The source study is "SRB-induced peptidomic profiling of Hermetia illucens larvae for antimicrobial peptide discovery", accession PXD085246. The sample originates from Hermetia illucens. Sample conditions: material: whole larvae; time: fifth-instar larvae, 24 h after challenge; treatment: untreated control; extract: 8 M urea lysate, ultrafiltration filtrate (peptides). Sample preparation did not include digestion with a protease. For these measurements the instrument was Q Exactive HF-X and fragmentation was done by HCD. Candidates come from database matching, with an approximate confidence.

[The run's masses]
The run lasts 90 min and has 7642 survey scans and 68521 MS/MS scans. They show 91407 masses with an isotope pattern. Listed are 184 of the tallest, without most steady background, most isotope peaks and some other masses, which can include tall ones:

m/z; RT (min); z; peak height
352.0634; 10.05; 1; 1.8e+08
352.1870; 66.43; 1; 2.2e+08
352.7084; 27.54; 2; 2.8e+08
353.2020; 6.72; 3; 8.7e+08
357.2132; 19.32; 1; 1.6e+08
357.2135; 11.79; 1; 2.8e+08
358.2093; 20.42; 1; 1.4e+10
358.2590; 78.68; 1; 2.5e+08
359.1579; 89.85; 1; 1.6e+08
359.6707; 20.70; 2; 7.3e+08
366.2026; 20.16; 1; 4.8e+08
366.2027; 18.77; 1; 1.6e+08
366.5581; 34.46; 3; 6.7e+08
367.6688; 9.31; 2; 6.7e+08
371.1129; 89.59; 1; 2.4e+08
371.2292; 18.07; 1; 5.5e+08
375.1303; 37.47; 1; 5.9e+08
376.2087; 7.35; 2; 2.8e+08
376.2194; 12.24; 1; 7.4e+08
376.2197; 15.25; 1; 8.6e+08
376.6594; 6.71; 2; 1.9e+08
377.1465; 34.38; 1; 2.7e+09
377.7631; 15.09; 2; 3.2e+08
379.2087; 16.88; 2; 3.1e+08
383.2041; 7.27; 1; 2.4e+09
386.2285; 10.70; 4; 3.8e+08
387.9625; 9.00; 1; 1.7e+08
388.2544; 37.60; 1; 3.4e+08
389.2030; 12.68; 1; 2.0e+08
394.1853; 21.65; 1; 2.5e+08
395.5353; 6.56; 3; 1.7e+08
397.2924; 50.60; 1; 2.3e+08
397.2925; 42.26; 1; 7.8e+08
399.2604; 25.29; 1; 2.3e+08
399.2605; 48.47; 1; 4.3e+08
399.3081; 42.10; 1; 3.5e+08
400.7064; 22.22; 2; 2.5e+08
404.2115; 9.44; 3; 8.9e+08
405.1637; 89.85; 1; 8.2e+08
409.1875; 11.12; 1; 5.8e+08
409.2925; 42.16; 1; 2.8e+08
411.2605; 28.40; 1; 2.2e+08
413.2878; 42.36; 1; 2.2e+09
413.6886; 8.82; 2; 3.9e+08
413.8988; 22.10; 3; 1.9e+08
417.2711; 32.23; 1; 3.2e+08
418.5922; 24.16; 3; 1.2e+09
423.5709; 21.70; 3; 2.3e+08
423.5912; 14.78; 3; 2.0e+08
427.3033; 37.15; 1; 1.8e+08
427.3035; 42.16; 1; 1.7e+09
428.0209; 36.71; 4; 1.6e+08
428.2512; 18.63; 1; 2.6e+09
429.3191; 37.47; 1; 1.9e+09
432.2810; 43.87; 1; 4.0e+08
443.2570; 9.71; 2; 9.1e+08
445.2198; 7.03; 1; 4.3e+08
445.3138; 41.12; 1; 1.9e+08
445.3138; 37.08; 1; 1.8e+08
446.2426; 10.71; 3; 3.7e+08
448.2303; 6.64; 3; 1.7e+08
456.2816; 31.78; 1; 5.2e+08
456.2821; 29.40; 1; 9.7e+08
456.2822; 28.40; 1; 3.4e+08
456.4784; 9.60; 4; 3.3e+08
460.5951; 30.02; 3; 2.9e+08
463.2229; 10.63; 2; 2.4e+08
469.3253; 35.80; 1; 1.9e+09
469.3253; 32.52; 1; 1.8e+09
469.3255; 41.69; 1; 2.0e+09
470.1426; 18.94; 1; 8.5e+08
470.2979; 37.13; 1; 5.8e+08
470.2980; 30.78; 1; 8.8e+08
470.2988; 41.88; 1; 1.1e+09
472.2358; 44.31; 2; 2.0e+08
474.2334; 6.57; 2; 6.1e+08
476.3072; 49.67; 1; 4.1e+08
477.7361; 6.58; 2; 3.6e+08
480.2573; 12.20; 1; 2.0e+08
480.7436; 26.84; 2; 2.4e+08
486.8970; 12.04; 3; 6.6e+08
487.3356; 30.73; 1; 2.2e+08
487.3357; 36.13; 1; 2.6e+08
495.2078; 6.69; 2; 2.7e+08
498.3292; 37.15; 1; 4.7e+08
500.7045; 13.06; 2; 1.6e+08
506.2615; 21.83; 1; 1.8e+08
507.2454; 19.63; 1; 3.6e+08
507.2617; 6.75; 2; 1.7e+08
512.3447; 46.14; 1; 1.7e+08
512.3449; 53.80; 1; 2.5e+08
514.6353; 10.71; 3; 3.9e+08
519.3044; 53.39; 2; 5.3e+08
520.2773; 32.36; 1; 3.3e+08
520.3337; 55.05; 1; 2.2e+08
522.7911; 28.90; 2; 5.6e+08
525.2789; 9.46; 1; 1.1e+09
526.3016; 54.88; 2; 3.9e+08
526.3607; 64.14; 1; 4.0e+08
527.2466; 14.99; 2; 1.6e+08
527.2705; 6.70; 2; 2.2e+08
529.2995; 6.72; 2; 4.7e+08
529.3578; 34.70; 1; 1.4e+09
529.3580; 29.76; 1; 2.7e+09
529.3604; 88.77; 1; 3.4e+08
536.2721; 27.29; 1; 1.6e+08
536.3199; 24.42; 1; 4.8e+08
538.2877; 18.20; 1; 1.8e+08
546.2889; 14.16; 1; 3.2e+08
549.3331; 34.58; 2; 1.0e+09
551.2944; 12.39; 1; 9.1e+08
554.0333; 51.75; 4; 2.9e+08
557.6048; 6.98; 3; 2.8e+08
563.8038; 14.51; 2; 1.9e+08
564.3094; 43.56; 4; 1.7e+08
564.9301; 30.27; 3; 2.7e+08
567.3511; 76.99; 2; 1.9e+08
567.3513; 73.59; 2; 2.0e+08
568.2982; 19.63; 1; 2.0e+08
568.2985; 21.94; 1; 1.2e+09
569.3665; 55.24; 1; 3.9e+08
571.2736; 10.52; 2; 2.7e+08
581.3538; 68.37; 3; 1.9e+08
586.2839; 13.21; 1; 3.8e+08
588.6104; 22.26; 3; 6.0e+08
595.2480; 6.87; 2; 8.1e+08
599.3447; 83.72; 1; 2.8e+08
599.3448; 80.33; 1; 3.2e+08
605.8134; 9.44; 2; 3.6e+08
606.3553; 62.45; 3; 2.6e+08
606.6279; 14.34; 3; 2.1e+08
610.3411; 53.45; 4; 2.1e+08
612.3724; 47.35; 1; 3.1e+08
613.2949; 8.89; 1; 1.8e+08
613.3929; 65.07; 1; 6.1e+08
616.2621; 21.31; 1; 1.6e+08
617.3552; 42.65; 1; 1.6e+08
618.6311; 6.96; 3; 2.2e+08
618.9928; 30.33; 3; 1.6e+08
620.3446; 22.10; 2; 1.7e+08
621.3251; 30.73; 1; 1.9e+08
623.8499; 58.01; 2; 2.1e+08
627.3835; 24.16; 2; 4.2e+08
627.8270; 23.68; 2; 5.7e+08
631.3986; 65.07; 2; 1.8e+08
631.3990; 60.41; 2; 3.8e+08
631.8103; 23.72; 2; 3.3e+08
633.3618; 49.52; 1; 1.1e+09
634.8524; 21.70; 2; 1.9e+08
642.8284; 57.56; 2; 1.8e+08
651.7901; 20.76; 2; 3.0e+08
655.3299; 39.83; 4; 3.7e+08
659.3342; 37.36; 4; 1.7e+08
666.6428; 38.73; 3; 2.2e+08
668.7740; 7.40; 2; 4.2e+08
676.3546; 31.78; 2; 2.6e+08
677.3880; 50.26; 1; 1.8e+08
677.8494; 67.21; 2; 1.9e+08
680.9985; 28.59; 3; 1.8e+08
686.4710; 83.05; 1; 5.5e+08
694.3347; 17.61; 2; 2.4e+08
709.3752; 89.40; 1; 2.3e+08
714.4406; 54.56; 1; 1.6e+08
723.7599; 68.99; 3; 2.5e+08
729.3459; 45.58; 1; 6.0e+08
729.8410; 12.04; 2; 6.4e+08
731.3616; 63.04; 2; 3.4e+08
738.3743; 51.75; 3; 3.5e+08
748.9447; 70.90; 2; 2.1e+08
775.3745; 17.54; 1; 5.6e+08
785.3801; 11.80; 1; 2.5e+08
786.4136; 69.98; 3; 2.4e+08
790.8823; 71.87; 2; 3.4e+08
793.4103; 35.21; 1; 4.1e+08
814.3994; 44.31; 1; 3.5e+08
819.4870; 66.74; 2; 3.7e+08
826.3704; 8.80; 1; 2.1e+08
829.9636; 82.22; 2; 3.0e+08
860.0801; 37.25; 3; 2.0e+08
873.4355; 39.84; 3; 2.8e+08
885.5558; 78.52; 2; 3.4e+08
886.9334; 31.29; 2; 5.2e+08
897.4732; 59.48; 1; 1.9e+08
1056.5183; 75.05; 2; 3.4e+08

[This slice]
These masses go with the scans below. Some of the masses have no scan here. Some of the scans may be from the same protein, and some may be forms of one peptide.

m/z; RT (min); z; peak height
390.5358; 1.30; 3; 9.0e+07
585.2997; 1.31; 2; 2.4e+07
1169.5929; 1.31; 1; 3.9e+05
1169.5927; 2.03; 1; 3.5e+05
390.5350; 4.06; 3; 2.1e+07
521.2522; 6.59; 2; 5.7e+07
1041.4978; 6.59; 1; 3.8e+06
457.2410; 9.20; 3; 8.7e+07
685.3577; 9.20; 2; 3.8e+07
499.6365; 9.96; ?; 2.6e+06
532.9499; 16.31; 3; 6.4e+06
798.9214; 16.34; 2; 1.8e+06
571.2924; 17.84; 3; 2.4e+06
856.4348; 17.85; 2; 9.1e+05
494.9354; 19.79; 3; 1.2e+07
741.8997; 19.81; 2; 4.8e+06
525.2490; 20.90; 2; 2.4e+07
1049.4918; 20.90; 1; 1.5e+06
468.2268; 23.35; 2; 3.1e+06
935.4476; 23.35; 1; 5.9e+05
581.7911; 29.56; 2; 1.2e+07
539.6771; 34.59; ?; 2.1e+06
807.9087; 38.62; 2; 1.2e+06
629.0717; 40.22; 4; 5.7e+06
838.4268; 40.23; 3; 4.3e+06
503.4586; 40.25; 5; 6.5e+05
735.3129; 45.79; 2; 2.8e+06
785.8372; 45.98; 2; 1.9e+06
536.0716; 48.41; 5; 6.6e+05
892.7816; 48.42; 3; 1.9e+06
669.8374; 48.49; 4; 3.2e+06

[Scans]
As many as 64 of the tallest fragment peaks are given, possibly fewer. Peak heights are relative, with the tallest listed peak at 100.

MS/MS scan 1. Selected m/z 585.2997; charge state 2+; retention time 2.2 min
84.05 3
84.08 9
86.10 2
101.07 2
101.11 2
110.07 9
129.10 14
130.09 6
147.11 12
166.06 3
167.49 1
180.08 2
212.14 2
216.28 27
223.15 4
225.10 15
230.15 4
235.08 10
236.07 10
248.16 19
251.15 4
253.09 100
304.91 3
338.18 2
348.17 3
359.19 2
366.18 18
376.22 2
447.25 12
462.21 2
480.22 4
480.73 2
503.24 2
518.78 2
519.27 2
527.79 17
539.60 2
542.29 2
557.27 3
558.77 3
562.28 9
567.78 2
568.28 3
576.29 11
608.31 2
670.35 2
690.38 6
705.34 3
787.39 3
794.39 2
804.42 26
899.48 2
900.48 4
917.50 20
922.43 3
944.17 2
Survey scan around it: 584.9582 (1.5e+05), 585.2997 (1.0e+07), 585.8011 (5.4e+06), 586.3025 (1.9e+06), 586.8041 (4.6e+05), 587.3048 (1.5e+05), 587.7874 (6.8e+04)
Call: DHINKDAQTK - firm
From: Uncharacterized protein (HERILL_LOCUS5475, A0A7R8YSD0)
Peak assignments: 84.05 is imm Q-NH3, 84.08 is imm K-NH3, 86.10 is imm L/I, 101.07 is imm Q, 101.11 is imm K, 110.07 is imm H, 129.10 is y(1)-H2O, 130.09 is y(1)-NH3, 147.11 is y(1), 223.15 is int. HI-CO, 225.10 is a(2), 230.15 is y(2)-H2O, 235.08 is b(2)-H2O, 248.16 is y(2), 251.15 is int. HI, 253.09 is b(2), 338.18 is a(3), 348.17 is b(3)-H2O, 359.19 is y(3)-NH3, 366.18 is b(3), 376.22 is y(3), 447.25 is y(4), 462.21 is b(4)-H2O, 480.22 is b(4), 503.24 is b(9)-H2O++, 518.78 is y(9)-H2O++, 519.27 is y(9)-NH3++, 527.79 is y(9)++, 562.28 is y(5), 576.29 is parent-H2O++, 608.31 is b(5), 690.38 is y(6), 705.34 is b(6)-H2O, 787.39 is y(7)-NH3, 794.39 is b(7), 804.42 is y(7), 900.48 is y(8)-NH3, 917.50 is y(8), 922.43 is b(8)

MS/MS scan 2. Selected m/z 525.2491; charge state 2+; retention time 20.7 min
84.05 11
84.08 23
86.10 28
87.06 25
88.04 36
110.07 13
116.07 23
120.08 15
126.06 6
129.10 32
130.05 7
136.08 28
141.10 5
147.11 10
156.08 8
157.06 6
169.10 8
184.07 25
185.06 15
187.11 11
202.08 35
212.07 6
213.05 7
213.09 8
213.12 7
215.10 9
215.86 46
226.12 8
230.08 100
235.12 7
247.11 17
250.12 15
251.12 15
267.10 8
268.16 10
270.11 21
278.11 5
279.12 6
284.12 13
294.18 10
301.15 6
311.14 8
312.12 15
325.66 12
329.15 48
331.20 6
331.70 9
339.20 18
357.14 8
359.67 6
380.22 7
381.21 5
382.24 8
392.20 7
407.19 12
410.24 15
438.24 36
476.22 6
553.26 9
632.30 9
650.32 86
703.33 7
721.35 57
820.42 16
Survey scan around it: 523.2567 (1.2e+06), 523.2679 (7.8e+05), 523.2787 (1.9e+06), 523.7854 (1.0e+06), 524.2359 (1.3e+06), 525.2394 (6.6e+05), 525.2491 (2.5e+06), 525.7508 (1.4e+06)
Call: NDVAPDGSFK - firm
From: Uncharacterized protein (HERILL_LOCUS5475, A0A7R8YSD0)
Peak assignments: 84.08 is imm K-NH3, 87.06 is a(1), 88.04 is imm D, 120.08 is imm F, 129.10 is y(1)-H2O, 141.10 is int. AP-CO, 147.11 is y(1), 169.10 is int. AP, 187.11 is int. DV-CO, 202.08 is a(2), 212.07 is b(2)-H2O, 213.05 is b(2)-NH3, 213.09 is int. PD, 215.10 is int. DV, 230.08 is b(2), 268.16 is int. VAP, 270.11 is int. PDG, 284.12 is int. APD, 294.18 is y(2), 301.15 is a(3), 311.14 is b(3)-H2O, 312.12 is b(3)-NH3, 325.66 is y(6)++, 329.15 is b(3), 357.14 is int. PDGS, 381.21 is y(3), 438.24 is y(4), 553.26 is y(5), 632.30 is y(6)-H2O, 650.32 is y(6), 721.35 is y(7), 820.42 is y(8)

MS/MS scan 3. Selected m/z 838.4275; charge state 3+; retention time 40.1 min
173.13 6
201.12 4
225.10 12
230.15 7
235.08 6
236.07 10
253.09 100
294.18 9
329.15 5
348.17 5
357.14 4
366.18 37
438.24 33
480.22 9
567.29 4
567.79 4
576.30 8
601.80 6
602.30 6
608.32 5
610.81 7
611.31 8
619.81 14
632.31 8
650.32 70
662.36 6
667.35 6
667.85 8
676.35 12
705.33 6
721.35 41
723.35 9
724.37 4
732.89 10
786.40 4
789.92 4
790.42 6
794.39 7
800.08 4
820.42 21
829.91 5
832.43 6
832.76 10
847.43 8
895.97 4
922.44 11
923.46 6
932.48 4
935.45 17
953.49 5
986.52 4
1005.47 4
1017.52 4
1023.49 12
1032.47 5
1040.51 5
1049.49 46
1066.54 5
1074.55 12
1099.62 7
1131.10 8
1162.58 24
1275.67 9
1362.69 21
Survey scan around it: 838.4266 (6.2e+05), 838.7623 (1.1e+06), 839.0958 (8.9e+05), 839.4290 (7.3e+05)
Against scan 1, this peptide measures about 1343.68 Da heavier. Recurring here: that scan's b(2), b(3), b(4), b(5) and b(8).
Call: DHINKDAQTKSLINDVAPDGSFK - firm
From: Uncharacterized protein (HERILL_LOCUS5475, A0A7R8YSD0)
Peak assignments: 173.13 is int. SL-CO, 201.12 is int. SL, 225.10 is a(2), 230.15 is int. TK, 235.08 is b(2)-H2O, 253.09 is b(2), 294.18 is y(2), 329.15 is int. NDV, 348.17 is b(3)-H2O, 357.14 is int. PDGS, 366.18 is b(3), 438.24 is y(4), 480.22 is b(4), 567.29 is b(10)-H2O++, 567.79 is b(10)-NH3++, 576.30 is b(10)++, 608.32 is b(5), 610.81 is b(11)-H2O++, 611.31 is b(11)-H2O++ isotope, 619.81 is b(11)++, 632.31 is y(6)-H2O, 650.32 is y(6), 667.35 is b(12)-H2O++, 667.85 is b(12)-H2O++ isotope, 676.35 is b(12)++, 705.33 is b(6)-H2O, 721.35 is y(7), 723.35 is b(6), 732.89 is b(13)++, 789.92 is b(14)++, 790.42 is b(14)++ isotope, 800.08 is y(22)+++, 820.42 is y(8), 832.43 is parent-H2O+++, 832.76 is parent-NH3+++, 847.43 is b(15)++, 895.97 is y(17)++, 922.44 is b(8), 932.48 is b(17)++, 935.45 is y(9), 953.49 is y(18)++, 1005.47 is b(9)-H2O, 1023.49 is b(9), 1032.47 is y(10)-NH3, 1049.49 is y(10), 1074.55 is y(20)++, 1131.10 is y(21)++, 1162.58 is y(11), 1275.67 is y(12), 1362.69 is y(13)

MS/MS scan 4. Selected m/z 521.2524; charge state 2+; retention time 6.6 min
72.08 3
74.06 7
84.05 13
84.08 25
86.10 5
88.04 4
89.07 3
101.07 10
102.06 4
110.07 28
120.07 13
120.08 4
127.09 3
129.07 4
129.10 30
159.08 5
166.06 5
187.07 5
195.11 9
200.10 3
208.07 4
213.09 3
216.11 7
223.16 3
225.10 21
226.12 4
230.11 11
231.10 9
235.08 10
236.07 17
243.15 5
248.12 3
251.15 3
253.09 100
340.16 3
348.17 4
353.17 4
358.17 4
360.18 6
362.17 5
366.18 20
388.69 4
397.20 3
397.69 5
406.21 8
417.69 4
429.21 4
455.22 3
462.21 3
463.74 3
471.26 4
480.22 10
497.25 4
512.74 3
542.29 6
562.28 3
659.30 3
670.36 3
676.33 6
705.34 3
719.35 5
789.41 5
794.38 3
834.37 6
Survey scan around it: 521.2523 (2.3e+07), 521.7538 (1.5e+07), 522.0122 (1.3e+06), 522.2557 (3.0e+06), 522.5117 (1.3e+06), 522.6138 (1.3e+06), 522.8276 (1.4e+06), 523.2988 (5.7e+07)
Relative to scan 1, this peptide measures about 128.09 Da lighter. Recurring here: that scan's b(2), b(3), b(4) and b(7). Shifted by that mass: scan 1's y(2) to 120.07 (y(1) here), y(3) to 248.12 (y(2) here), y(6) to 562.28 (y(5) here), y(7) to 676.33 (y(6) here), y(8) to 789.41 (y(7) here).
Call: DHINKDAQT - firm
From: Uncharacterized protein (HERILL_LOCUS5475, A0A7R8YSD0)
Peak assignments: 74.06 is imm T, 84.05 is imm Q-NH3, 84.08 is imm K-NH3, 86.10 is imm L/I, 88.04 is a(1), 101.07 is imm Q, 102.06 is y(1)-H2O, 110.07 is imm H, 120.07 is y(1), 159.08 is int. DA-CO, 187.07 is int. DA, 200.10 is int. AQ, 223.16 is int. HI-CO, 225.10 is a(2), 230.11 is y(2)-H2O, 231.10 is y(2)-NH3, 235.08 is b(2)-H2O, 243.15 is int. NK, 248.12 is y(2), 251.15 is int. HI, 253.09 is b(2), 348.17 is b(3)-H2O, 353.17 is b(6)-H2O++, 358.17 is int. NKD, 362.17 is b(6)++, 366.18 is b(3), 388.69 is b(7)-H2O++, 397.69 is b(7)++, 429.21 is int. NKDA, 455.22 is y(8)-NH3++, 462.21 is b(4)-H2O, 463.74 is y(8)++, 471.26 is int. INKD, 480.22 is b(4), 512.74 is parent-NH3++, 562.28 is y(5), 659.30 is y(6)-NH3, 676.33 is y(6), 705.34 is b(6)-H2O, 789.41 is y(7), 794.38 is b(7)

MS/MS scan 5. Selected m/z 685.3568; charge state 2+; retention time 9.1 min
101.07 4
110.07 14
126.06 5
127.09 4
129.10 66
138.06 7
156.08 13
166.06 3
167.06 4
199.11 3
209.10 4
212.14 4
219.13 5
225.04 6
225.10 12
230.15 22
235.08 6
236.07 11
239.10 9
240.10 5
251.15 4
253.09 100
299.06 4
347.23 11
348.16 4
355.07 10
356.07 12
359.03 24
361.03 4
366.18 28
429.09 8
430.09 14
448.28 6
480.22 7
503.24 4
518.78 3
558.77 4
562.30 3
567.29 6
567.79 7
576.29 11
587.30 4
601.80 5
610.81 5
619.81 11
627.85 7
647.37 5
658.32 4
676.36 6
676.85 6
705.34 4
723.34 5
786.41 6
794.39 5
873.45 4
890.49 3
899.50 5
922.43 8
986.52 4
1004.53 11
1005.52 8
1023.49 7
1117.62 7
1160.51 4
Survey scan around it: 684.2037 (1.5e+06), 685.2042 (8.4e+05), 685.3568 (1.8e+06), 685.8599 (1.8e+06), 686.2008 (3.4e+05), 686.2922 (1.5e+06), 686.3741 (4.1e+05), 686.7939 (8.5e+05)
Relative to scan 1, this peptide measures about 200.11 Da heavier. Recurring here: scan 1's b(2), b(3), b(4), b(7) and b(8). Shifted by that mass: scan 1's y(1) to 347.23 (y(3) here), y(2) to 448.28 (y(4) here), y(4) to 647.37 (y(6) here), y(6) to 890.49 (y(8) here), y(7) to 1004.53 (y(9) here).
Call: DHINKDAQTKSL - firm
From: Uncharacterized protein (HERILL_LOCUS5475, A0A7R8YSD0)
Peak assignments: 101.07 is imm Q, 110.07 is imm H, 212.14 is int. TK-H2O, 219.13 is y(2), 225.10 is a(2), 230.15 is int. TK, 235.08 is b(2)-H2O, 251.15 is int. HI, 253.09 is b(2), 347.23 is y(3), 348.16 is b(3)-H2O, 366.18 is b(3), 448.28 is y(4), 480.22 is b(4), 503.24 is b(9)-H2O++, 567.29 is b(10)-H2O++, 567.79 is b(10)-NH3++, 576.29 is b(10)++, 610.81 is b(11)-H2O++, 619.81 is b(11)++, 627.85 is y(11)++, 647.37 is y(6), 676.36 is parent-H2O++, 676.85 is parent-NH3++, 705.34 is b(6)-H2O, 723.34 is b(6), 794.39 is b(7), 890.49 is y(8), 922.43 is b(8), 986.52 is y(9)-H2O, 1004.53 is y(9), 1023.49 is b(9), 1117.62 is y(10)

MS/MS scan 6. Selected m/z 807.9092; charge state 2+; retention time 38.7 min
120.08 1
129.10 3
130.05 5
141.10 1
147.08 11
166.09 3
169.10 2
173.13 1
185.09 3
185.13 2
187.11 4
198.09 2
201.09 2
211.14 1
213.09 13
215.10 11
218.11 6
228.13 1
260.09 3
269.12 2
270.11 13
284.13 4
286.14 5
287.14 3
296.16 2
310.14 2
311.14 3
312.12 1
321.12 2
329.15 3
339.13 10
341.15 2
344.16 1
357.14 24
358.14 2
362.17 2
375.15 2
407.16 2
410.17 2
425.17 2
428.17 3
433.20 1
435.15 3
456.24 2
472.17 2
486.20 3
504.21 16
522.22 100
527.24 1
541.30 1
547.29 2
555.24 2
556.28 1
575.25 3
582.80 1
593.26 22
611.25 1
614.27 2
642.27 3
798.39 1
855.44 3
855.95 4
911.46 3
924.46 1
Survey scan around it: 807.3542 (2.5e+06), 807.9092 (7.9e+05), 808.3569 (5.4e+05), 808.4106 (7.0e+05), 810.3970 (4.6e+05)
Call: IAVQEQGNALSAAGSAQ - good
From: Uncharacterized protein (HERILL_LOCUS5475, A0A7R8YSD0)
Peak assignments: 130.05 is y(1)-NH3, 147.08 is y(1), 185.13 is b(2), 201.09 is y(2)-NH3, 218.11 is y(2), 287.14 is y(3)-H2O, 344.16 is y(4)-H2O, 362.17 is y(4), 433.20 is y(5), 541.30 is b(5), 911.46 is b(9)

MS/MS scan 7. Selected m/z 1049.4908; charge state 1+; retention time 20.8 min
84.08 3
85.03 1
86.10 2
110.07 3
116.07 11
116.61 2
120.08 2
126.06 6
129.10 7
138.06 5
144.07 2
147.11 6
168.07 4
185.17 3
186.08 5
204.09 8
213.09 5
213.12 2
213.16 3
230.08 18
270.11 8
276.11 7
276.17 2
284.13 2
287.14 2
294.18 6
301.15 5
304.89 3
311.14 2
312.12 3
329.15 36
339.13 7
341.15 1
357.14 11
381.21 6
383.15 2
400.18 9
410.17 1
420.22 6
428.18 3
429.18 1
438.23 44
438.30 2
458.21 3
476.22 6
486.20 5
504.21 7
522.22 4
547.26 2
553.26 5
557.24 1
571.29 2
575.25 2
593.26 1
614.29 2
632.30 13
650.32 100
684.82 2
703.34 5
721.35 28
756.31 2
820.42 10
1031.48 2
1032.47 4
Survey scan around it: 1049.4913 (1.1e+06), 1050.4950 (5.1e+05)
Same neutral mass as scan 2, at another charge and at about the same time. Recurring here: scan 2's y(1), y(2), y(3), y(4), y(5), y(6), y(7) and y(8).
Call: NDVAPDGSFK - firm
From: Uncharacterized protein (HERILL_LOCUS5475, A0A7R8YSD0)
Peak assignments: 84.08 is imm K-NH3, 120.08 is imm F, 129.10 is y(1)-H2O, 147.11 is y(1), 213.09 is int. PD, 230.08 is b(2), 270.11 is int. PDG, 276.17 is y(2)-H2O, 284.13 is int. APD, 294.18 is y(2), 301.15 is a(3), 329.15 is b(3), 341.15 is int. APDG, 357.14 is int. PDGS, 381.21 is y(3), 400.18 is b(4), 420.22 is y(4)-H2O, 438.23 is y(4), 504.21 is int. PDGSF, 553.26 is y(5), 632.30 is y(6)-H2O, 650.32 is y(6), 703.34 is y(7)-H2O, 721.35 is y(7), 756.31 is b(8), 820.42 is y(8), 1031.48 is parent-H2O, 1032.47 is parent-NH3

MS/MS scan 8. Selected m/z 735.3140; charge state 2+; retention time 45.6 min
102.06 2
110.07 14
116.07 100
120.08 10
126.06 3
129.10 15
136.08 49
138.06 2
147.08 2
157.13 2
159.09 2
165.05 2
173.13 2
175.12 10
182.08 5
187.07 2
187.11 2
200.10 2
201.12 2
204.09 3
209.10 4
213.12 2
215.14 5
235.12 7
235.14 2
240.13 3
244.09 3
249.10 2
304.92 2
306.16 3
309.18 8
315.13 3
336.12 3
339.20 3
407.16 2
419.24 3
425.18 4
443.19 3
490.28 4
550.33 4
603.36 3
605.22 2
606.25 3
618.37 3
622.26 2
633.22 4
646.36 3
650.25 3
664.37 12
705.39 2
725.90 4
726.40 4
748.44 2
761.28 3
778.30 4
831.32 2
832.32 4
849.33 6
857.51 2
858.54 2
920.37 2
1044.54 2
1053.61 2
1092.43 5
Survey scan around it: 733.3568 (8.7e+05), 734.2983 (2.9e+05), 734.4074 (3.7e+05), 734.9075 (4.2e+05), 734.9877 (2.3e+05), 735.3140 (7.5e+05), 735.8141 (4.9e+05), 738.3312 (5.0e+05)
Call: ADENGYQAAGDYVP - firm
From: Uncharacterized protein (HERILL_LOCUS5475, A0A7R8YSD0)
Peak assignments: 102.06 is imm E, 116.07 is y(1), 136.08 is imm Y, 187.07 is b(2), 200.10 is int. QA, 215.14 is y(2), 244.09 is int. EN, 315.13 is int. AAGD, 336.12 is int. GDY, 633.22 is b(6)-NH3, 650.25 is b(6), 761.28 is b(7)-NH3, 778.30 is b(7), 831.32 is b(8)-H2O, 832.32 is b(8)-NH3, 920.37 is b(9), 1092.43 is b(11)

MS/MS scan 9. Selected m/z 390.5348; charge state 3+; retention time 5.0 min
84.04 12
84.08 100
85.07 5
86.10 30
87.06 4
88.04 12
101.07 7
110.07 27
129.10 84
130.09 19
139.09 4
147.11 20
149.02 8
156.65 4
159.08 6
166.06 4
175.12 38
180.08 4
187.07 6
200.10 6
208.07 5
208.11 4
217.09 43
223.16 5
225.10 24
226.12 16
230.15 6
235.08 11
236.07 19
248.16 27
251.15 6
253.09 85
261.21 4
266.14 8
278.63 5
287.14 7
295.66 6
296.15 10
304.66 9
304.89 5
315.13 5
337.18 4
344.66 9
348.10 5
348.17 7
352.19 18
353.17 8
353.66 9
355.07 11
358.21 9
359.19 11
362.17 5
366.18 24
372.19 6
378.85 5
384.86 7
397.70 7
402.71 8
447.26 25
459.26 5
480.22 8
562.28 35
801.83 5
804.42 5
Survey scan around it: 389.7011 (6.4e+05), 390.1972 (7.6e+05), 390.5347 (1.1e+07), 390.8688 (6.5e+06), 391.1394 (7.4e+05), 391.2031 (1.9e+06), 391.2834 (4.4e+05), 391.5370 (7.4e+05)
Same neutral mass as scan 1, at another charge, but 3 min later. Shared peaks include scan 1's b(2), b(3), b(4), y(1), y(2), y(4), y(5) and y(7).
Call: DHINKDAQTK - firm
From: Uncharacterized protein (HERILL_LOCUS5475, A0A7R8YSD0)
Peak assignments: 84.04 is imm Q-NH3, 84.08 is imm K-NH3, 86.10 is imm L/I, 87.06 is imm N, 88.04 is a(1), 101.07 is imm Q, 110.07 is imm H, 129.10 is y(1)-H2O, 130.09 is y(1)-NH3, 147.11 is y(1), 159.08 is int. DA-CO, 187.07 is int. DA, 200.10 is int. AQ, 223.16 is int. HI-CO, 225.10 is a(2), 230.15 is y(2)-H2O, 235.08 is b(2)-H2O, 248.16 is y(2), 251.15 is int. HI, 253.09 is b(2), 295.66 is b(5)-H2O++, 296.15 is b(5)-NH3++, 304.66 is b(5)++, 315.13 is int. DAQ, 337.18 is y(6)-NH3++, 348.17 is b(3)-H2O, 352.19 is y(9)+++, 353.17 is b(6)-H2O++, 353.66 is b(6)-NH3++, 358.21 is y(3)-H2O, 359.19 is y(3)-NH3, 362.17 is b(6)++, 366.18 is b(3), 384.86 is parent-NH3+++, 397.70 is b(7)++, 402.71 is y(7)++, 447.26 is y(4), 459.26 is y(8)++, 480.22 is b(4), 562.28 is y(5), 804.42 is y(7)

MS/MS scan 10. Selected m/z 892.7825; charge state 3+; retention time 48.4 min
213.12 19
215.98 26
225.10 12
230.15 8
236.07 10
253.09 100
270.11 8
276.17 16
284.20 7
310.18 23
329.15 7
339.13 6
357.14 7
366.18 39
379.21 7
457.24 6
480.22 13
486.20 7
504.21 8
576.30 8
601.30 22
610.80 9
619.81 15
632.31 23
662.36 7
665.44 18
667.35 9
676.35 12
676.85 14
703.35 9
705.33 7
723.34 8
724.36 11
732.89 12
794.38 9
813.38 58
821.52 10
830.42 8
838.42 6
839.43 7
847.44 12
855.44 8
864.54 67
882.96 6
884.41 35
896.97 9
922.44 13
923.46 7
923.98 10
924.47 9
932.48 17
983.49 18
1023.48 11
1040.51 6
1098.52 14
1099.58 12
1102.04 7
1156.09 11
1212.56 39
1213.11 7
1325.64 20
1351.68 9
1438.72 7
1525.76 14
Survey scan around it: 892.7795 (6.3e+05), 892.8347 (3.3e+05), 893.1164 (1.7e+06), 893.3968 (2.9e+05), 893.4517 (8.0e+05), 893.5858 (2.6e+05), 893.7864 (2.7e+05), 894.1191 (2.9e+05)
Against scan 3, this peptide measures about 163.07 Da heavier. The peaks in common include scan 3's b(8), b(9), b(10)++, b(11)++, b(12)++, b(13)++, b(15)++ and b(17)++. Shifted by that mass: scan 3's y(2) to 457.24 (y(3) here), y(4) to 601.30 (y(5) here), y(6) to 813.38 (y(7) here), y(7) to 884.41 (y(8) here), y(8) to 983.49 (y(9) here).
Call: DHINKDAQTKSLINDVAPDGSFKY - firm
From: Uncharacterized protein (HERILL_LOCUS5475, A0A7R8YSD0)
Peak assignments: 225.10 is a(2), 230.15 is int. TK, 253.09 is b(2), 270.11 is int. PDG, 276.17 is int. FK, 310.18 is y(2), 329.15 is int. NDV, 357.14 is int. PDGS, 366.18 is b(3), 457.24 is y(3), 480.22 is b(4), 504.21 is int. PDGSF, 576.30 is b(10)++, 601.30 is y(5), 610.80 is b(11)-H2O++, 619.81 is b(11)++, 632.31 is int. PDGSFK, 667.35 is b(12)-H2O++, 676.35 is b(12)++, 676.85 is b(12)++ isotope, 705.33 is b(6)-H2O, 723.34 is b(6), 732.89 is b(13)++, 794.38 is b(7), 813.38 is y(7), 838.42 is b(15)-H2O++, 847.44 is b(15)++, 884.41 is y(8), 896.97 is b(16)++, 922.44 is b(8), 923.98 is b(17)-NH3++, 932.48 is b(17)++, 983.49 is y(9), 1023.48 is b(9), 1098.52 is y(10), 1102.04 is b(21)-NH3++, 1156.09 is y(21)++, 1212.56 is y(11), 1325.64 is y(12), 1351.68 is b(12), 1438.72 is y(13), 1525.76 is y(14)

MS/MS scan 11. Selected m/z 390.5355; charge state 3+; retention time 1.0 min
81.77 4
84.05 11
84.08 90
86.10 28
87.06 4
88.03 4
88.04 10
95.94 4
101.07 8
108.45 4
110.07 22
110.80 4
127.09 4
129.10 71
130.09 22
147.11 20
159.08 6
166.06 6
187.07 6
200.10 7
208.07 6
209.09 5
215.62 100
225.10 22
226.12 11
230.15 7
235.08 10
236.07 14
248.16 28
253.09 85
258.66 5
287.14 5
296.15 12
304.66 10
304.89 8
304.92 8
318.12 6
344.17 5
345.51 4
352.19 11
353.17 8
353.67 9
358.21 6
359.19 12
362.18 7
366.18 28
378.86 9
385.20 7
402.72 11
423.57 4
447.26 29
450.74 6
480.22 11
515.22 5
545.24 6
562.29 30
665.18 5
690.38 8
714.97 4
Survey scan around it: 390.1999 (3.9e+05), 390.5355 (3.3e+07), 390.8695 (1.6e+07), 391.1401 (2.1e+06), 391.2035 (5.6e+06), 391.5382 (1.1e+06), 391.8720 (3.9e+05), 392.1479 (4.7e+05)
The same neutral mass as scan 1, in a different charge state. The peaks in common include that scan's b(2), b(3), b(4), y(1), y(2), y(4), y(5) and y(6).
Call: DHINKDAQTK - firm
From: Uncharacterized protein (HERILL_LOCUS5475, A0A7R8YSD0)
Peak assignments: 84.05 is imm Q-NH3, 84.08 is imm K-NH3, 86.10 is imm L/I, 87.06 is imm N, 88.04 is a(1), 101.07 is imm Q, 110.07 is imm H, 129.10 is y(1)-H2O, 130.09 is y(1)-NH3, 147.11 is y(1), 159.08 is int. DA-CO, 187.07 is int. DA, 200.10 is int. AQ, 225.10 is a(2), 230.15 is y(2)-H2O, 235.08 is b(2)-H2O, 248.16 is y(2), 253.09 is b(2), 296.15 is b(5)-NH3++, 304.66 is b(5)++, 352.19 is y(9)+++, 353.17 is b(6)-H2O++, 353.67 is b(6)-NH3++, 358.21 is y(3)-H2O, 359.19 is y(3)-NH3, 362.18 is b(6)++, 366.18 is b(3), 402.72 is y(7)++, 447.26 is y(4), 450.74 is y(8)-NH3++, 480.22 is b(4), 562.29 is y(5), 690.38 is y(6)

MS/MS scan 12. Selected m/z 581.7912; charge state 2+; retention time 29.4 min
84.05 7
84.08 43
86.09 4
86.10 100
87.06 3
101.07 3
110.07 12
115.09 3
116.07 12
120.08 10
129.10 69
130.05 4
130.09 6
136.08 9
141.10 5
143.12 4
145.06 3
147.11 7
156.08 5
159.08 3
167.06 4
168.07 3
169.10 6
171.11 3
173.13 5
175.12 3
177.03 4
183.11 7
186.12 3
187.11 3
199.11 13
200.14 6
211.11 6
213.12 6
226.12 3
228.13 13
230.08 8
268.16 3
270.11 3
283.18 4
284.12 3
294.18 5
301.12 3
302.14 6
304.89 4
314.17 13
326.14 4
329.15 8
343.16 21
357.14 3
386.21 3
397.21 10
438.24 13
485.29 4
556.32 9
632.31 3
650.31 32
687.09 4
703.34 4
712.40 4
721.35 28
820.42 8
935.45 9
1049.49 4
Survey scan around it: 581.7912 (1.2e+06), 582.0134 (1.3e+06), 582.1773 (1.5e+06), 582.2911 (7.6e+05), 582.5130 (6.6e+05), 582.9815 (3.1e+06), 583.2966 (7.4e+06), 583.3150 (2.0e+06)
Against scan 2, this peptide measures about 113.08 Da heavier. Shared peaks include scan 2's y(1), y(2), y(4), y(6), y(7) and y(8). Shifted by that mass: scan 2's b(2) to 343.16 (b(3) here).
Call: INDVAPDGSFK - firm
From: Uncharacterized protein (HERILL_LOCUS5475, A0A7R8YSD0)
Peak assignments: 84.08 is imm K-NH3, 86.10 is imm L/I, 87.06 is imm N, 120.08 is imm F, 129.10 is y(1)-H2O, 130.09 is y(1)-NH3, 141.10 is int. AP-CO, 143.12 is int. VA-CO, 145.06 is int. GS, 147.11 is y(1), 169.10 is int. AP, 171.11 is int. VA, 200.14 is a(2), 211.11 is b(2)-NH3, 228.13 is b(2), 230.08 is int. ND, 268.16 is int. VAP, 270.11 is int. PDG, 284.12 is int. APD, 294.18 is y(2), 326.14 is b(3)-NH3, 329.15 is int. NDV, 343.16 is b(3), 357.14 is int. PDGS, 438.24 is y(4), 632.31 is y(6)-H2O, 650.31 is y(6), 703.34 is y(7)-H2O, 721.35 is y(7), 820.42 is y(8), 935.45 is y(9), 1049.49 is y(10)

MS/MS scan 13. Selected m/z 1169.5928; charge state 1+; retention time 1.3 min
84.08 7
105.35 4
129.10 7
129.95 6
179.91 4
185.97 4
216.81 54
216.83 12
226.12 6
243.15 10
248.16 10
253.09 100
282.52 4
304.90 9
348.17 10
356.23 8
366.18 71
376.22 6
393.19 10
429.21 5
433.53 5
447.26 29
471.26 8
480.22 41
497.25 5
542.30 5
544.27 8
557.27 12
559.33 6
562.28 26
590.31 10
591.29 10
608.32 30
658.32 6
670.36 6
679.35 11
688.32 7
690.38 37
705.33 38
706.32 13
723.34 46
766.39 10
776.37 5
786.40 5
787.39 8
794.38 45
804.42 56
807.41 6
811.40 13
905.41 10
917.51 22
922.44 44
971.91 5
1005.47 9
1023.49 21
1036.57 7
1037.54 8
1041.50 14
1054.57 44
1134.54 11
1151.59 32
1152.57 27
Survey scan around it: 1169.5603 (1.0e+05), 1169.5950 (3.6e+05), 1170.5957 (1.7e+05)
The same neutral mass as scan 1, at another charge. The peaks in common include scan 1's b(8), y(2), y(3), y(4), y(5), y(6), y(7) and y(8).
Call: DHINKDAQTK - firm
From: Uncharacterized protein (HERILL_LOCUS5475, A0A7R8YSD0)
Peak assignments: 84.08 is imm K-NH3, 129.10 is y(1)-H2O, 243.15 is int. NK, 248.16 is y(2), 253.09 is b(2), 356.23 is int. INK, 366.18 is b(3), 376.22 is y(3), 429.21 is int. NKDA, 447.26 is y(4), 471.26 is int. INKD, 480.22 is b(4), 544.27 is y(5)-H2O, 562.28 is y(5), 590.31 is b(5)-H2O, 591.29 is b(5)-NH3, 608.32 is b(5), 690.38 is y(6), 705.33 is b(6)-H2O, 706.32 is b(6)-NH3, 723.34 is b(6), 766.39 is a(7), 776.37 is b(7)-H2O, 787.39 is y(7)-NH3, 794.38 is b(7), 804.42 is y(7), 905.41 is b(8)-NH3, 917.51 is y(8), 922.44 is b(8), 1005.47 is b(9)-H2O, 1023.49 is b(9), 1037.54 is y(9)-NH3, 1054.57 is y(9), 1152.57 is parent-NH3

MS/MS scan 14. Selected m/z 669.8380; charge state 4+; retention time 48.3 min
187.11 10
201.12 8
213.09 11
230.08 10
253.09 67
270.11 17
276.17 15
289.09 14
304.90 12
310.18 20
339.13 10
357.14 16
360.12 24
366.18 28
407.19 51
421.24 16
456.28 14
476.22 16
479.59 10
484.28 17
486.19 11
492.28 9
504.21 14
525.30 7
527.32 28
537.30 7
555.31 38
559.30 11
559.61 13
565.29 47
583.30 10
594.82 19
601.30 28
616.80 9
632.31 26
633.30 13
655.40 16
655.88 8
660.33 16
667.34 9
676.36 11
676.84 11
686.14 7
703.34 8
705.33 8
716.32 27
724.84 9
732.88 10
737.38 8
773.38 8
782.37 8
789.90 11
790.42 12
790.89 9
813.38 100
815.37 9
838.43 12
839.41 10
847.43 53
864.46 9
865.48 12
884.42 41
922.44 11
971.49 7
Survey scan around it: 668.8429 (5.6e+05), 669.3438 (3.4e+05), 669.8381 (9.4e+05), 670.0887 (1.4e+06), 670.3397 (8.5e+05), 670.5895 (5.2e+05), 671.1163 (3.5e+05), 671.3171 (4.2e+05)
Same neutral mass as scan 10, at another charge and at about the same time. Shared peaks include scan 10's b(3), b(8), b(12)++, b(15)++, y(2), y(5), y(7) and y(8).
Call: DHINKDAQTKSLINDVAPDGSFKY - firm
From: Uncharacterized protein (HERILL_LOCUS5475, A0A7R8YSD0)
Peak assignments: 201.12 is int. SL, 213.09 is int. PD, 230.08 is int. ND, 253.09 is b(2), 270.11 is int. PDG, 276.17 is int. FK, 310.18 is y(2), 357.14 is int. PDGS, 366.18 is b(3), 407.19 is y(7)++, 504.21 is int. PDGSF, 565.29 is b(15)+++, 601.30 is y(5), 632.31 is int. PDGSFK, 667.34 is b(12)-H2O++, 676.36 is b(12)++, 705.33 is b(6)-H2O, 716.32 is y(6), 813.38 is y(7), 838.43 is b(15)-H2O++, 847.43 is b(15)++, 884.42 is y(8), 922.44 is b(8)

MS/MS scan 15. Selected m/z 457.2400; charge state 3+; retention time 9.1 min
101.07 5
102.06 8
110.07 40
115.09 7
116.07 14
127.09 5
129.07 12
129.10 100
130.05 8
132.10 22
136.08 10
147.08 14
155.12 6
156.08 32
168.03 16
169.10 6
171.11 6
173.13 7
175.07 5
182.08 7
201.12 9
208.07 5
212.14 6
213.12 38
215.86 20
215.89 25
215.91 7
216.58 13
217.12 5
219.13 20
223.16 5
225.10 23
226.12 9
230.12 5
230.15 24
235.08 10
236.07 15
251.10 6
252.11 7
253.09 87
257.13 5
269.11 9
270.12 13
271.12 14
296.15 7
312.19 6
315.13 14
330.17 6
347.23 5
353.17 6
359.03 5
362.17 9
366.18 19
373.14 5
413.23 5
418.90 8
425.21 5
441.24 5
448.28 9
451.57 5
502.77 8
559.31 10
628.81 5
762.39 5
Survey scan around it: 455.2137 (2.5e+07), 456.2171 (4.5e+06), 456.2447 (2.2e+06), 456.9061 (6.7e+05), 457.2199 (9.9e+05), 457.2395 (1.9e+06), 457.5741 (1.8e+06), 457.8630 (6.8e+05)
The same neutral mass as scan 5, at another charge and at about the same time. The peaks in common include that scan's b(2), b(3), y(2), y(3) and y(4).
Call: DHINKDAQTKSL - firm
From: Uncharacterized protein (HERILL_LOCUS5475, A0A7R8YSD0)
Peak assignments: 101.07 is imm Q, 110.07 is imm H, 132.10 is y(1), 201.12 is y(2)-H2O, 219.13 is y(2), 225.10 is a(2), 235.08 is b(2)-H2O, 253.09 is b(2), 296.15 is b(5)-NH3++, 315.13 is int. DAQ, 347.23 is y(3), 353.17 is b(6)-H2O++, 362.17 is b(6)++, 366.18 is b(3), 418.90 is y(11)+++, 448.28 is y(4), 502.77 is y(9)++, 559.31 is y(10)++

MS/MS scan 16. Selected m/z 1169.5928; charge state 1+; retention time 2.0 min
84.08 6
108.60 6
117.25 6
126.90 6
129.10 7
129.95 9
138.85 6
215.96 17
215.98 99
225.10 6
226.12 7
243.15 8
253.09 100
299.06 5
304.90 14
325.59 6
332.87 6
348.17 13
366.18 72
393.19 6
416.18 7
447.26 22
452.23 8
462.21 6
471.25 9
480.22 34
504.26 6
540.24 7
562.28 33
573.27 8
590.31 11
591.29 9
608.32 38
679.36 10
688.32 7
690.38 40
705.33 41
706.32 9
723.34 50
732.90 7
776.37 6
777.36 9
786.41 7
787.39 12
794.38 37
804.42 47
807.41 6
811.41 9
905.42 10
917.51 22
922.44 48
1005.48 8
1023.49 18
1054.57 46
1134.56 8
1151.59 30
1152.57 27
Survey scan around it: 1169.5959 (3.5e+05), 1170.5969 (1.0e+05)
The same precursor as scan 13. The peaks in common include scan 13's b(8), b(9), y(4), y(5), y(6), y(7), y(8) and y(9).
Call: DHINKDAQTK - firm
From: Uncharacterized protein (HERILL_LOCUS5475, A0A7R8YSD0)
Peak assignments: 84.08 is imm K-NH3, 129.10 is y(1)-H2O, 225.10 is a(2), 243.15 is int. NK, 253.09 is b(2), 366.18 is b(3), 416.18 is int. DAQT, 447.26 is y(4), 471.25 is int. INKD, 480.22 is b(4), 562.28 is y(5), 590.31 is b(5)-H2O, 591.29 is b(5)-NH3, 608.32 is b(5), 690.38 is y(6), 705.33 is b(6)-H2O, 706.32 is b(6)-NH3, 723.34 is b(6), 776.37 is b(7)-H2O, 777.36 is b(7)-NH3, 786.41 is y(7)-H2O, 787.39 is y(7)-NH3, 794.38 is b(7), 804.42 is y(7), 905.42 is b(8)-NH3, 917.51 is y(8), 922.44 is b(8), 1005.48 is b(9)-H2O, 1023.49 is b(9), 1054.57 is y(9), 1152.57 is parent-NH3

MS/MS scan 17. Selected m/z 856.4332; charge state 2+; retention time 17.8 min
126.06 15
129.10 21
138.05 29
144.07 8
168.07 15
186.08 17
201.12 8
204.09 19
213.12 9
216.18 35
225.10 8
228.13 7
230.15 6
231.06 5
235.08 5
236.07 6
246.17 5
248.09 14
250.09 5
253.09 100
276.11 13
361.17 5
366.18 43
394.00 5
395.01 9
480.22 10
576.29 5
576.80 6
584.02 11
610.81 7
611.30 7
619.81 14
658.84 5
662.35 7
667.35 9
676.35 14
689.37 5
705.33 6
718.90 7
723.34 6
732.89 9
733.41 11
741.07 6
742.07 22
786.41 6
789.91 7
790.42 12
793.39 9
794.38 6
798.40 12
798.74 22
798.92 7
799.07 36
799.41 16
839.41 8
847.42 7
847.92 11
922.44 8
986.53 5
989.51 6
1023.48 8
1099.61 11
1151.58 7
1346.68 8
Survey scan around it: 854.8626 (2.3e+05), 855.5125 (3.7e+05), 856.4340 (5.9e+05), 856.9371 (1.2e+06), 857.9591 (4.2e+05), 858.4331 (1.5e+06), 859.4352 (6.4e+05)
Relative to scan 5, the neutral mass is about 342.15 Da heavier. Recurring here: scan 5's b(3), b(4), b(6), b(7), b(8), b(9), b(10)++ and b(11)++. Shifted by that mass, divided by the ion's charge: that scan's y(3) to 689.37 (y(6) here), y(4) to 790.42 (y(7) here), y(9) to 1346.68 (y(12) here), y(11)++ to 798.92 (y(14)++ here).
Call: DHINKDAQTKSLIND - firm
From: Uncharacterized protein (HERILL_LOCUS5475, A0A7R8YSD0)
Peak assignments: 201.12 is int. SL, 225.10 is a(2), 228.13 is int. IN, 230.15 is int. TK, 231.06 is y(2)-NH3, 235.08 is b(2)-H2O, 248.09 is y(2), 253.09 is b(2), 361.17 is y(3), 366.18 is b(3), 480.22 is b(4), 576.29 is b(10)++, 576.80 is b(10)++ isotope, 610.81 is b(11)-H2O++, 611.30 is b(11)-NH3++, 619.81 is b(11)++, 667.35 is b(12)-H2O++, 676.35 is b(12)++, 689.37 is y(6), 705.33 is b(6)-H2O, 723.34 is b(6), 732.89 is b(13)++, 789.91 is b(14)++, 790.42 is y(7), 794.38 is b(7), 798.92 is y(14)++, 847.42 is parent-H2O++, 847.92 is parent-NH3++, 922.44 is b(8), 1023.48 is b(9), 1151.58 is b(10), 1346.68 is y(12)

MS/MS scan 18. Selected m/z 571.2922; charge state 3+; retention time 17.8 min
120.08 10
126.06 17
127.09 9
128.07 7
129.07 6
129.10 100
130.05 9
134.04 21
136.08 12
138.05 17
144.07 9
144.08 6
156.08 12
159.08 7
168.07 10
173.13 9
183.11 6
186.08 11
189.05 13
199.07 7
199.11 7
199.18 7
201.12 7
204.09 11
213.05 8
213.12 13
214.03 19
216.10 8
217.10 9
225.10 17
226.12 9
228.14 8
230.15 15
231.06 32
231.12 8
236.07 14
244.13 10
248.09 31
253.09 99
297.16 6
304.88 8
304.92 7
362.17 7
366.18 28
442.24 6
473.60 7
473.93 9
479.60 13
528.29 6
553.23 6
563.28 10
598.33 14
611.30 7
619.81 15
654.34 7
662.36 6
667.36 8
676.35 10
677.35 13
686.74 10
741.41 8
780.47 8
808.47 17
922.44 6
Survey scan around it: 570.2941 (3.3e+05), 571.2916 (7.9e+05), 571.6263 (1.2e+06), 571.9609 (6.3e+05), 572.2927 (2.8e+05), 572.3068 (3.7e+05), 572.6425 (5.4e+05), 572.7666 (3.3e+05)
The same neutral mass as scan 17, at another charge and at about the same time. The peaks in common include scan 17's b(2), b(3), b(8), b(11)++, b(12)++ and y(2).
Call: DHINKDAQTKSLIND - firm
From: Uncharacterized protein (HERILL_LOCUS5475, A0A7R8YSD0)
Peak assignments: 134.04 is y(1), 225.10 is a(2), 231.06 is y(2)-NH3, 248.09 is y(2), 253.09 is b(2), 362.17 is b(6)++, 366.18 is b(3), 619.81 is b(11)++, 676.35 is b(12)++, 922.44 is b(8)

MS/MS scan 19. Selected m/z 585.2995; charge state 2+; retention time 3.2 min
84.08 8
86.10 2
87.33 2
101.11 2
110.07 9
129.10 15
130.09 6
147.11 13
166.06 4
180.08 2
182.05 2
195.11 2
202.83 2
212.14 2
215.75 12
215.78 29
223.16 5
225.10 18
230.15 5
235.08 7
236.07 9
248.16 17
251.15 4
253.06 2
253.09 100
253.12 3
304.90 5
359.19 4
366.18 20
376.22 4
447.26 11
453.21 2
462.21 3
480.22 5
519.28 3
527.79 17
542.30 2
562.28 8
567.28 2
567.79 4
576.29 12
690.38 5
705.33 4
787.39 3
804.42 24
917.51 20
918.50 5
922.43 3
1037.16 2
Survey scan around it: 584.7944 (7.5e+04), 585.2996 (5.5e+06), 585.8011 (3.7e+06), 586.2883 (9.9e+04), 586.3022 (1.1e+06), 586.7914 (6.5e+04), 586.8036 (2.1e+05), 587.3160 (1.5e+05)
Same neutral mass as scan 11, at another charge, but 2 min later. The peaks in common include scan 11's b(2), b(3), b(4), y(1), y(2), y(4), y(5) and y(6).
Call: DHINKDAQTK - firm
From: Uncharacterized protein (HERILL_LOCUS5475, A0A7R8YSD0)
Peak assignments: 84.08 is imm K-NH3, 86.10 is imm L/I, 101.11 is imm K, 110.07 is imm H, 129.10 is y(1)-H2O, 130.09 is y(1)-NH3, 147.11 is y(1), 223.16 is int. HI-CO, 225.10 is a(2), 230.15 is y(2)-H2O, 235.08 is b(2)-H2O, 248.16 is y(2), 251.15 is int. HI, 253.09 is b(2), 359.19 is y(3)-NH3, 366.18 is b(3), 376.22 is y(3), 447.26 is y(4), 453.21 is b(8)-NH3++, 462.21 is b(4)-H2O, 480.22 is b(4), 519.28 is y(9)-NH3++, 527.79 is y(9)++, 562.28 is y(5), 576.29 is parent-H2O++, 690.38 is y(6), 705.33 is b(6)-H2O, 787.39 is y(7)-NH3, 804.42 is y(7), 917.51 is y(8), 922.43 is b(8)

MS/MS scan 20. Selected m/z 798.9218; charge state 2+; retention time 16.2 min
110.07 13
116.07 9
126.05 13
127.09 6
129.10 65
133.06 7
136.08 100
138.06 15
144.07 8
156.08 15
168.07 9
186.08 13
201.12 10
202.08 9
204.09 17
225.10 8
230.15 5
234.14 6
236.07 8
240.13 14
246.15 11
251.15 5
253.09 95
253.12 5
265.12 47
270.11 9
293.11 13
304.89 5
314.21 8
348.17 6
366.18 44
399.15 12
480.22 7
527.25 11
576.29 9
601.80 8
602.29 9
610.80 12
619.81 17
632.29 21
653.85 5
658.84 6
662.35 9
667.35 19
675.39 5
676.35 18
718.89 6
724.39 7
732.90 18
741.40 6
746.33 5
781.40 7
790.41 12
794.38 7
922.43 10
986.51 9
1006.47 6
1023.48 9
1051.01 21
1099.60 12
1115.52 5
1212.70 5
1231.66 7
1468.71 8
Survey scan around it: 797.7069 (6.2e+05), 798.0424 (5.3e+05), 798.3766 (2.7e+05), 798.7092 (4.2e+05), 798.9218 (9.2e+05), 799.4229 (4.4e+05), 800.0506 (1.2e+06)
Compared with scan 17, this peptide measures about 115.02 Da lighter. Recurring here: that scan's b(4), b(7), b(8), b(9), b(10)++, b(11)++, b(12)++ and b(13)++. Shifted by that mass, divided by the ion's charge: that scan's y(2) to 133.06 (y(1) here), y(3) to 246.15 (y(2) here), y(7) to 675.39 (y(6) here), y(12) to 1231.66 (y(11) here), y(14)++ to 741.40 (y(13)++ here).
Call: DHINKDAQTKSLIN - firm
From: Uncharacterized protein (HERILL_LOCUS5475, A0A7R8YSD0)
Peak assignments: 110.07 is imm H, 133.06 is y(1), 225.10 is a(2), 246.15 is y(2), 253.09 is b(2), 314.21 is int. SLI, 348.17 is b(3)-H2O, 366.18 is b(3), 480.22 is b(4), 576.29 is b(10)++, 610.80 is b(11)-H2O++, 619.81 is b(11)++, 667.35 is b(12)-H2O++, 675.39 is y(6), 676.35 is b(12)++, 724.39 is b(13)-NH3++, 732.90 is b(13)++, 741.40 is y(13)++, 790.41 is parent-NH3++, 794.38 is b(7), 922.43 is b(8), 1006.47 is b(9)-NH3, 1023.48 is b(9), 1099.60 is y(10)-H2O, 1231.66 is y(11)

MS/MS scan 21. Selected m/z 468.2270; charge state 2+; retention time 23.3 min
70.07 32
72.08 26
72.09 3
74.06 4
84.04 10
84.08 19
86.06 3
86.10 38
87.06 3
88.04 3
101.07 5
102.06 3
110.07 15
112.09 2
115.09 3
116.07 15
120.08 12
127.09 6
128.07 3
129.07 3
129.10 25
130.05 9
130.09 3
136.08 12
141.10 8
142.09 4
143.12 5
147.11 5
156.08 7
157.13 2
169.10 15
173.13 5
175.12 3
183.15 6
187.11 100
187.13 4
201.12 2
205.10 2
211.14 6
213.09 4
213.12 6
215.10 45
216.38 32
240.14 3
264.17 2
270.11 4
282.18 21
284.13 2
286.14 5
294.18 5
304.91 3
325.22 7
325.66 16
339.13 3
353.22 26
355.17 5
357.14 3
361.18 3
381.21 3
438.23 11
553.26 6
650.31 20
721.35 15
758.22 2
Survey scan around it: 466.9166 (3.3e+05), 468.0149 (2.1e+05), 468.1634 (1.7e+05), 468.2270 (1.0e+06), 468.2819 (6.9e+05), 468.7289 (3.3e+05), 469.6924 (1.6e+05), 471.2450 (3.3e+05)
Relative to scan 7, this peptide measures about 114.04 Da lighter. The peaks in common include that scan's y(1), y(2), y(3), y(4), y(5), y(6) and y(7). Shifted by that mass: that scan's b(3) to 215.10 (b(2) here), b(4) to 286.14 (b(3) here).
Call: DVAPDGSFK - firm
From: Uncharacterized protein (HERILL_LOCUS5475, A0A7R8YSD0)
Peak assignments: 70.07 is imm P, 72.08 is imm V, 84.08 is imm K-NH3, 88.04 is a(1), 120.08 is imm F, 129.10 is y(1)-H2O, 130.09 is y(1)-NH3, 141.10 is int. AP-CO, 147.11 is y(1), 169.10 is int. AP, 187.11 is a(2), 213.09 is int. PD, 215.10 is b(2), 270.11 is int. PDG, 286.14 is b(3), 294.18 is y(2), 325.66 is y(6)++, 357.14 is int. PDGS, 361.18 is y(7)++, 381.21 is y(3), 438.23 is y(4), 553.26 is y(5), 650.31 is y(6), 721.35 is y(7)

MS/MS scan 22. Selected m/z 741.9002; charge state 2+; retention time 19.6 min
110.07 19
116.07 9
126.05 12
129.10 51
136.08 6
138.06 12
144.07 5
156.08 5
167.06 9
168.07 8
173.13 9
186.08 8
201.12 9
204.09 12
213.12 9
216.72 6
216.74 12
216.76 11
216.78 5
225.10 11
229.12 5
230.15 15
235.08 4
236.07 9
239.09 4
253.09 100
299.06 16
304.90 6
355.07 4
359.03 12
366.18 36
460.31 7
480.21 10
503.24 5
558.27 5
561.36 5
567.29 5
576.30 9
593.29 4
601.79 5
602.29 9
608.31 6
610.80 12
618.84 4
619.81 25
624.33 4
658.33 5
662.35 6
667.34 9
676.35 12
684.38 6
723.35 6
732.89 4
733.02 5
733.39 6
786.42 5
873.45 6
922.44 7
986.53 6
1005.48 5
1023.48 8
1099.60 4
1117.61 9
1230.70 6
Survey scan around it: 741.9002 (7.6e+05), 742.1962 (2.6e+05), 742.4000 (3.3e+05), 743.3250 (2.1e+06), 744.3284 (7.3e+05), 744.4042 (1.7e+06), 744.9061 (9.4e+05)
Compared with scan 5, the neutral mass is about 113.09 Da heavier. Recurring here: that scan's b(2), b(3), b(4), b(6), b(8), b(9), b(10)++ and b(11)++. Shifted by that mass, divided by the ion's charge: scan 5's y(3) to 460.31 (y(4) here), y(4) to 561.36 (y(5) here), y(9) to 1117.61 (y(10) here), y(10) to 1230.70 (y(11) here), y(11)++ to 684.38 (y(12)++ here).
Call: DHINKDAQTKSLI - firm
From: Uncharacterized protein (HERILL_LOCUS5475, A0A7R8YSD0)
Peak assignments: 110.07 is imm H, 173.13 is int. SL-CO, 201.12 is int. SL, 225.10 is a(2), 230.15 is int. TK, 235.08 is b(2)-H2O, 253.09 is b(2), 366.18 is b(3), 460.31 is y(4), 480.21 is b(4), 503.24 is b(9)-H2O++, 561.36 is y(5), 567.29 is b(10)-H2O++, 576.30 is b(10)++, 608.31 is b(5), 610.80 is b(11)-H2O++, 619.81 is b(11)++, 667.34 is b(12)-H2O++, 676.35 is b(12)++, 684.38 is y(12)++, 723.35 is b(6), 732.89 is parent-H2O++, 733.39 is parent-NH3++, 922.44 is b(8), 1005.48 is b(9)-H2O, 1023.48 is b(9), 1099.60 is y(10)-H2O, 1117.61 is y(10), 1230.70 is y(11)

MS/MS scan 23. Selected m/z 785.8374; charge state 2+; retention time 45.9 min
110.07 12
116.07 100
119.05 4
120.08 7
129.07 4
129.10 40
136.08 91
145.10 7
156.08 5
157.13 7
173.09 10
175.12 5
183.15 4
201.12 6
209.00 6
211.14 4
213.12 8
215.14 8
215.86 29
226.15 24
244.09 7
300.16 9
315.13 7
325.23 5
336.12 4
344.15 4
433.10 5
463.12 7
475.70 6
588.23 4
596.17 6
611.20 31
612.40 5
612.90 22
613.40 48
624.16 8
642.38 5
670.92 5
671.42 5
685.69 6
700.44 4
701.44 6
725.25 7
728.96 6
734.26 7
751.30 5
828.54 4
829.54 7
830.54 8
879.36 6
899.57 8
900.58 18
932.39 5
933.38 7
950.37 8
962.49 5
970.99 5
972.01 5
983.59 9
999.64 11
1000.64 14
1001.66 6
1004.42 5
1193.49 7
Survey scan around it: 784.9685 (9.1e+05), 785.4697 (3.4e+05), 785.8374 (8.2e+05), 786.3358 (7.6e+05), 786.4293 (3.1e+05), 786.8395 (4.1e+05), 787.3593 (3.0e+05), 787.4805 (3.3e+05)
Against scan 8, the neutral mass is about 101.05 Da heavier. The peaks in common include that scan's y(1) and y(2). Moved by the same mass: scan 8's b(6) to 751.30 (b(7) here), b(7) to 879.36 (b(8) here), b(11) to 1193.49 (b(12) here).
Call: TADENGYQAAGDYVP - firm
From: Uncharacterized protein (HERILL_LOCUS5475, A0A7R8YSD0)
Peak assignments: 116.07 is y(1), 136.08 is imm Y, 145.10 is a(2), 173.09 is b(2), 215.14 is y(2), 244.09 is int. AGD, 315.13 is int. AAGD, 336.12 is int. GDY, 588.23 is b(6), 734.26 is b(7)-NH3, 751.30 is b(7), 879.36 is b(8), 932.39 is b(9)-H2O, 933.38 is b(9)-NH3, 950.37 is b(9), 1193.49 is b(12)

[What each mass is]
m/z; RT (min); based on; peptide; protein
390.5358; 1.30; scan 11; DHINKDAQTK; Uncharacterized protein (A0A7R8YSD0)
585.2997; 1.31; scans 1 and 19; DHINKDAQTK; Uncharacterized protein (A0A7R8YSD0)
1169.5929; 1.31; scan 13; DHINKDAQTK; Uncharacterized protein (A0A7R8YSD0)
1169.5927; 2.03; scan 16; DHINKDAQTK; Uncharacterized protein (A0A7R8YSD0)
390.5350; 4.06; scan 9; DHINKDAQTK; Uncharacterized protein (A0A7R8YSD0)
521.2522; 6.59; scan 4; DHINKDAQT; Uncharacterized protein (A0A7R8YSD0)
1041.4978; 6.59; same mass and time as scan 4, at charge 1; DHINKDAQT; Uncharacterized protein (A0A7R8YSD0)
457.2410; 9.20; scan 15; DHINKDAQTKSL; Uncharacterized protein (A0A7R8YSD0)
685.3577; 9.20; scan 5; DHINKDAQTKSL; Uncharacterized protein (A0A7R8YSD0)
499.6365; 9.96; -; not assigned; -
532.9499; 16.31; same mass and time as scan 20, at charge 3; DHINKDAQTKSLIN; Uncharacterized protein (A0A7R8YSD0)
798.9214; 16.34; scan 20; DHINKDAQTKSLIN; Uncharacterized protein (A0A7R8YSD0)
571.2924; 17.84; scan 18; DHINKDAQTKSLIND; Uncharacterized protein (A0A7R8YSD0)
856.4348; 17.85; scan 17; DHINKDAQTKSLIND; Uncharacterized protein (A0A7R8YSD0)
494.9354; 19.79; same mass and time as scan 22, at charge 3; DHINKDAQTKSLI; Uncharacterized protein (A0A7R8YSD0)
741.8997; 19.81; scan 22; DHINKDAQTKSLI; Uncharacterized protein (A0A7R8YSD0)
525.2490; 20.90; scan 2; NDVAPDGSFK; Uncharacterized protein (A0A7R8YSD0)
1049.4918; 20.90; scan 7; NDVAPDGSFK; Uncharacterized protein (A0A7R8YSD0)
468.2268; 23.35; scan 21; DVAPDGSFK; Uncharacterized protein (A0A7R8YSD0)
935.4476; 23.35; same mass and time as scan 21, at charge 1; DVAPDGSFK; Uncharacterized protein (A0A7R8YSD0)
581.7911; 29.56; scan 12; INDVAPDGSFK; Uncharacterized protein (A0A7R8YSD0)
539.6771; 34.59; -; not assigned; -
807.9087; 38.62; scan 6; IAVQEQGNALSAAGSAQ; Uncharacterized protein (A0A7R8YSD0)
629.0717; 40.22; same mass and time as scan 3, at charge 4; DHINKDAQTKSLINDVAPDGSFK; Uncharacterized protein (A0A7R8YSD0)
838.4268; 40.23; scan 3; DHINKDAQTKSLINDVAPDGSFK; Uncharacterized protein (A0A7R8YSD0)
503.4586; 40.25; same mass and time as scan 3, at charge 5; DHINKDAQTKSLINDVAPDGSFK; Uncharacterized protein (A0A7R8YSD0)
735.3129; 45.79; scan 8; ADENGYQAAGDYVP; Uncharacterized protein (A0A7R8YSD0)
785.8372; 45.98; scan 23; TADENGYQAAGDYVP; Uncharacterized protein (A0A7R8YSD0)
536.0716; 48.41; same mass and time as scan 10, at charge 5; DHINKDAQTKSLINDVAPDGSFKY; Uncharacterized protein (A0A7R8YSD0)
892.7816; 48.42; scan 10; DHINKDAQTKSLINDVAPDGSFKY; Uncharacterized protein (A0A7R8YSD0)
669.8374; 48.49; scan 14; DHINKDAQTKSLINDVAPDGSFKY; Uncharacterized protein (A0A7R8YSD0)

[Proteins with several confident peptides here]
- Scans 1, 2, 3, 4, 5, 6, 7, 8, 9, 10, 11, 12, 13, 14, 15, 16, 17, 18, 19, 20, 21, 22 and 23: 14 peptides of Uncharacterized protein (HERILL_LOCUS5475, A0A7R8YSD0). These scans cover residues 17-40, 48-64 and 78-92 of its 124 residues.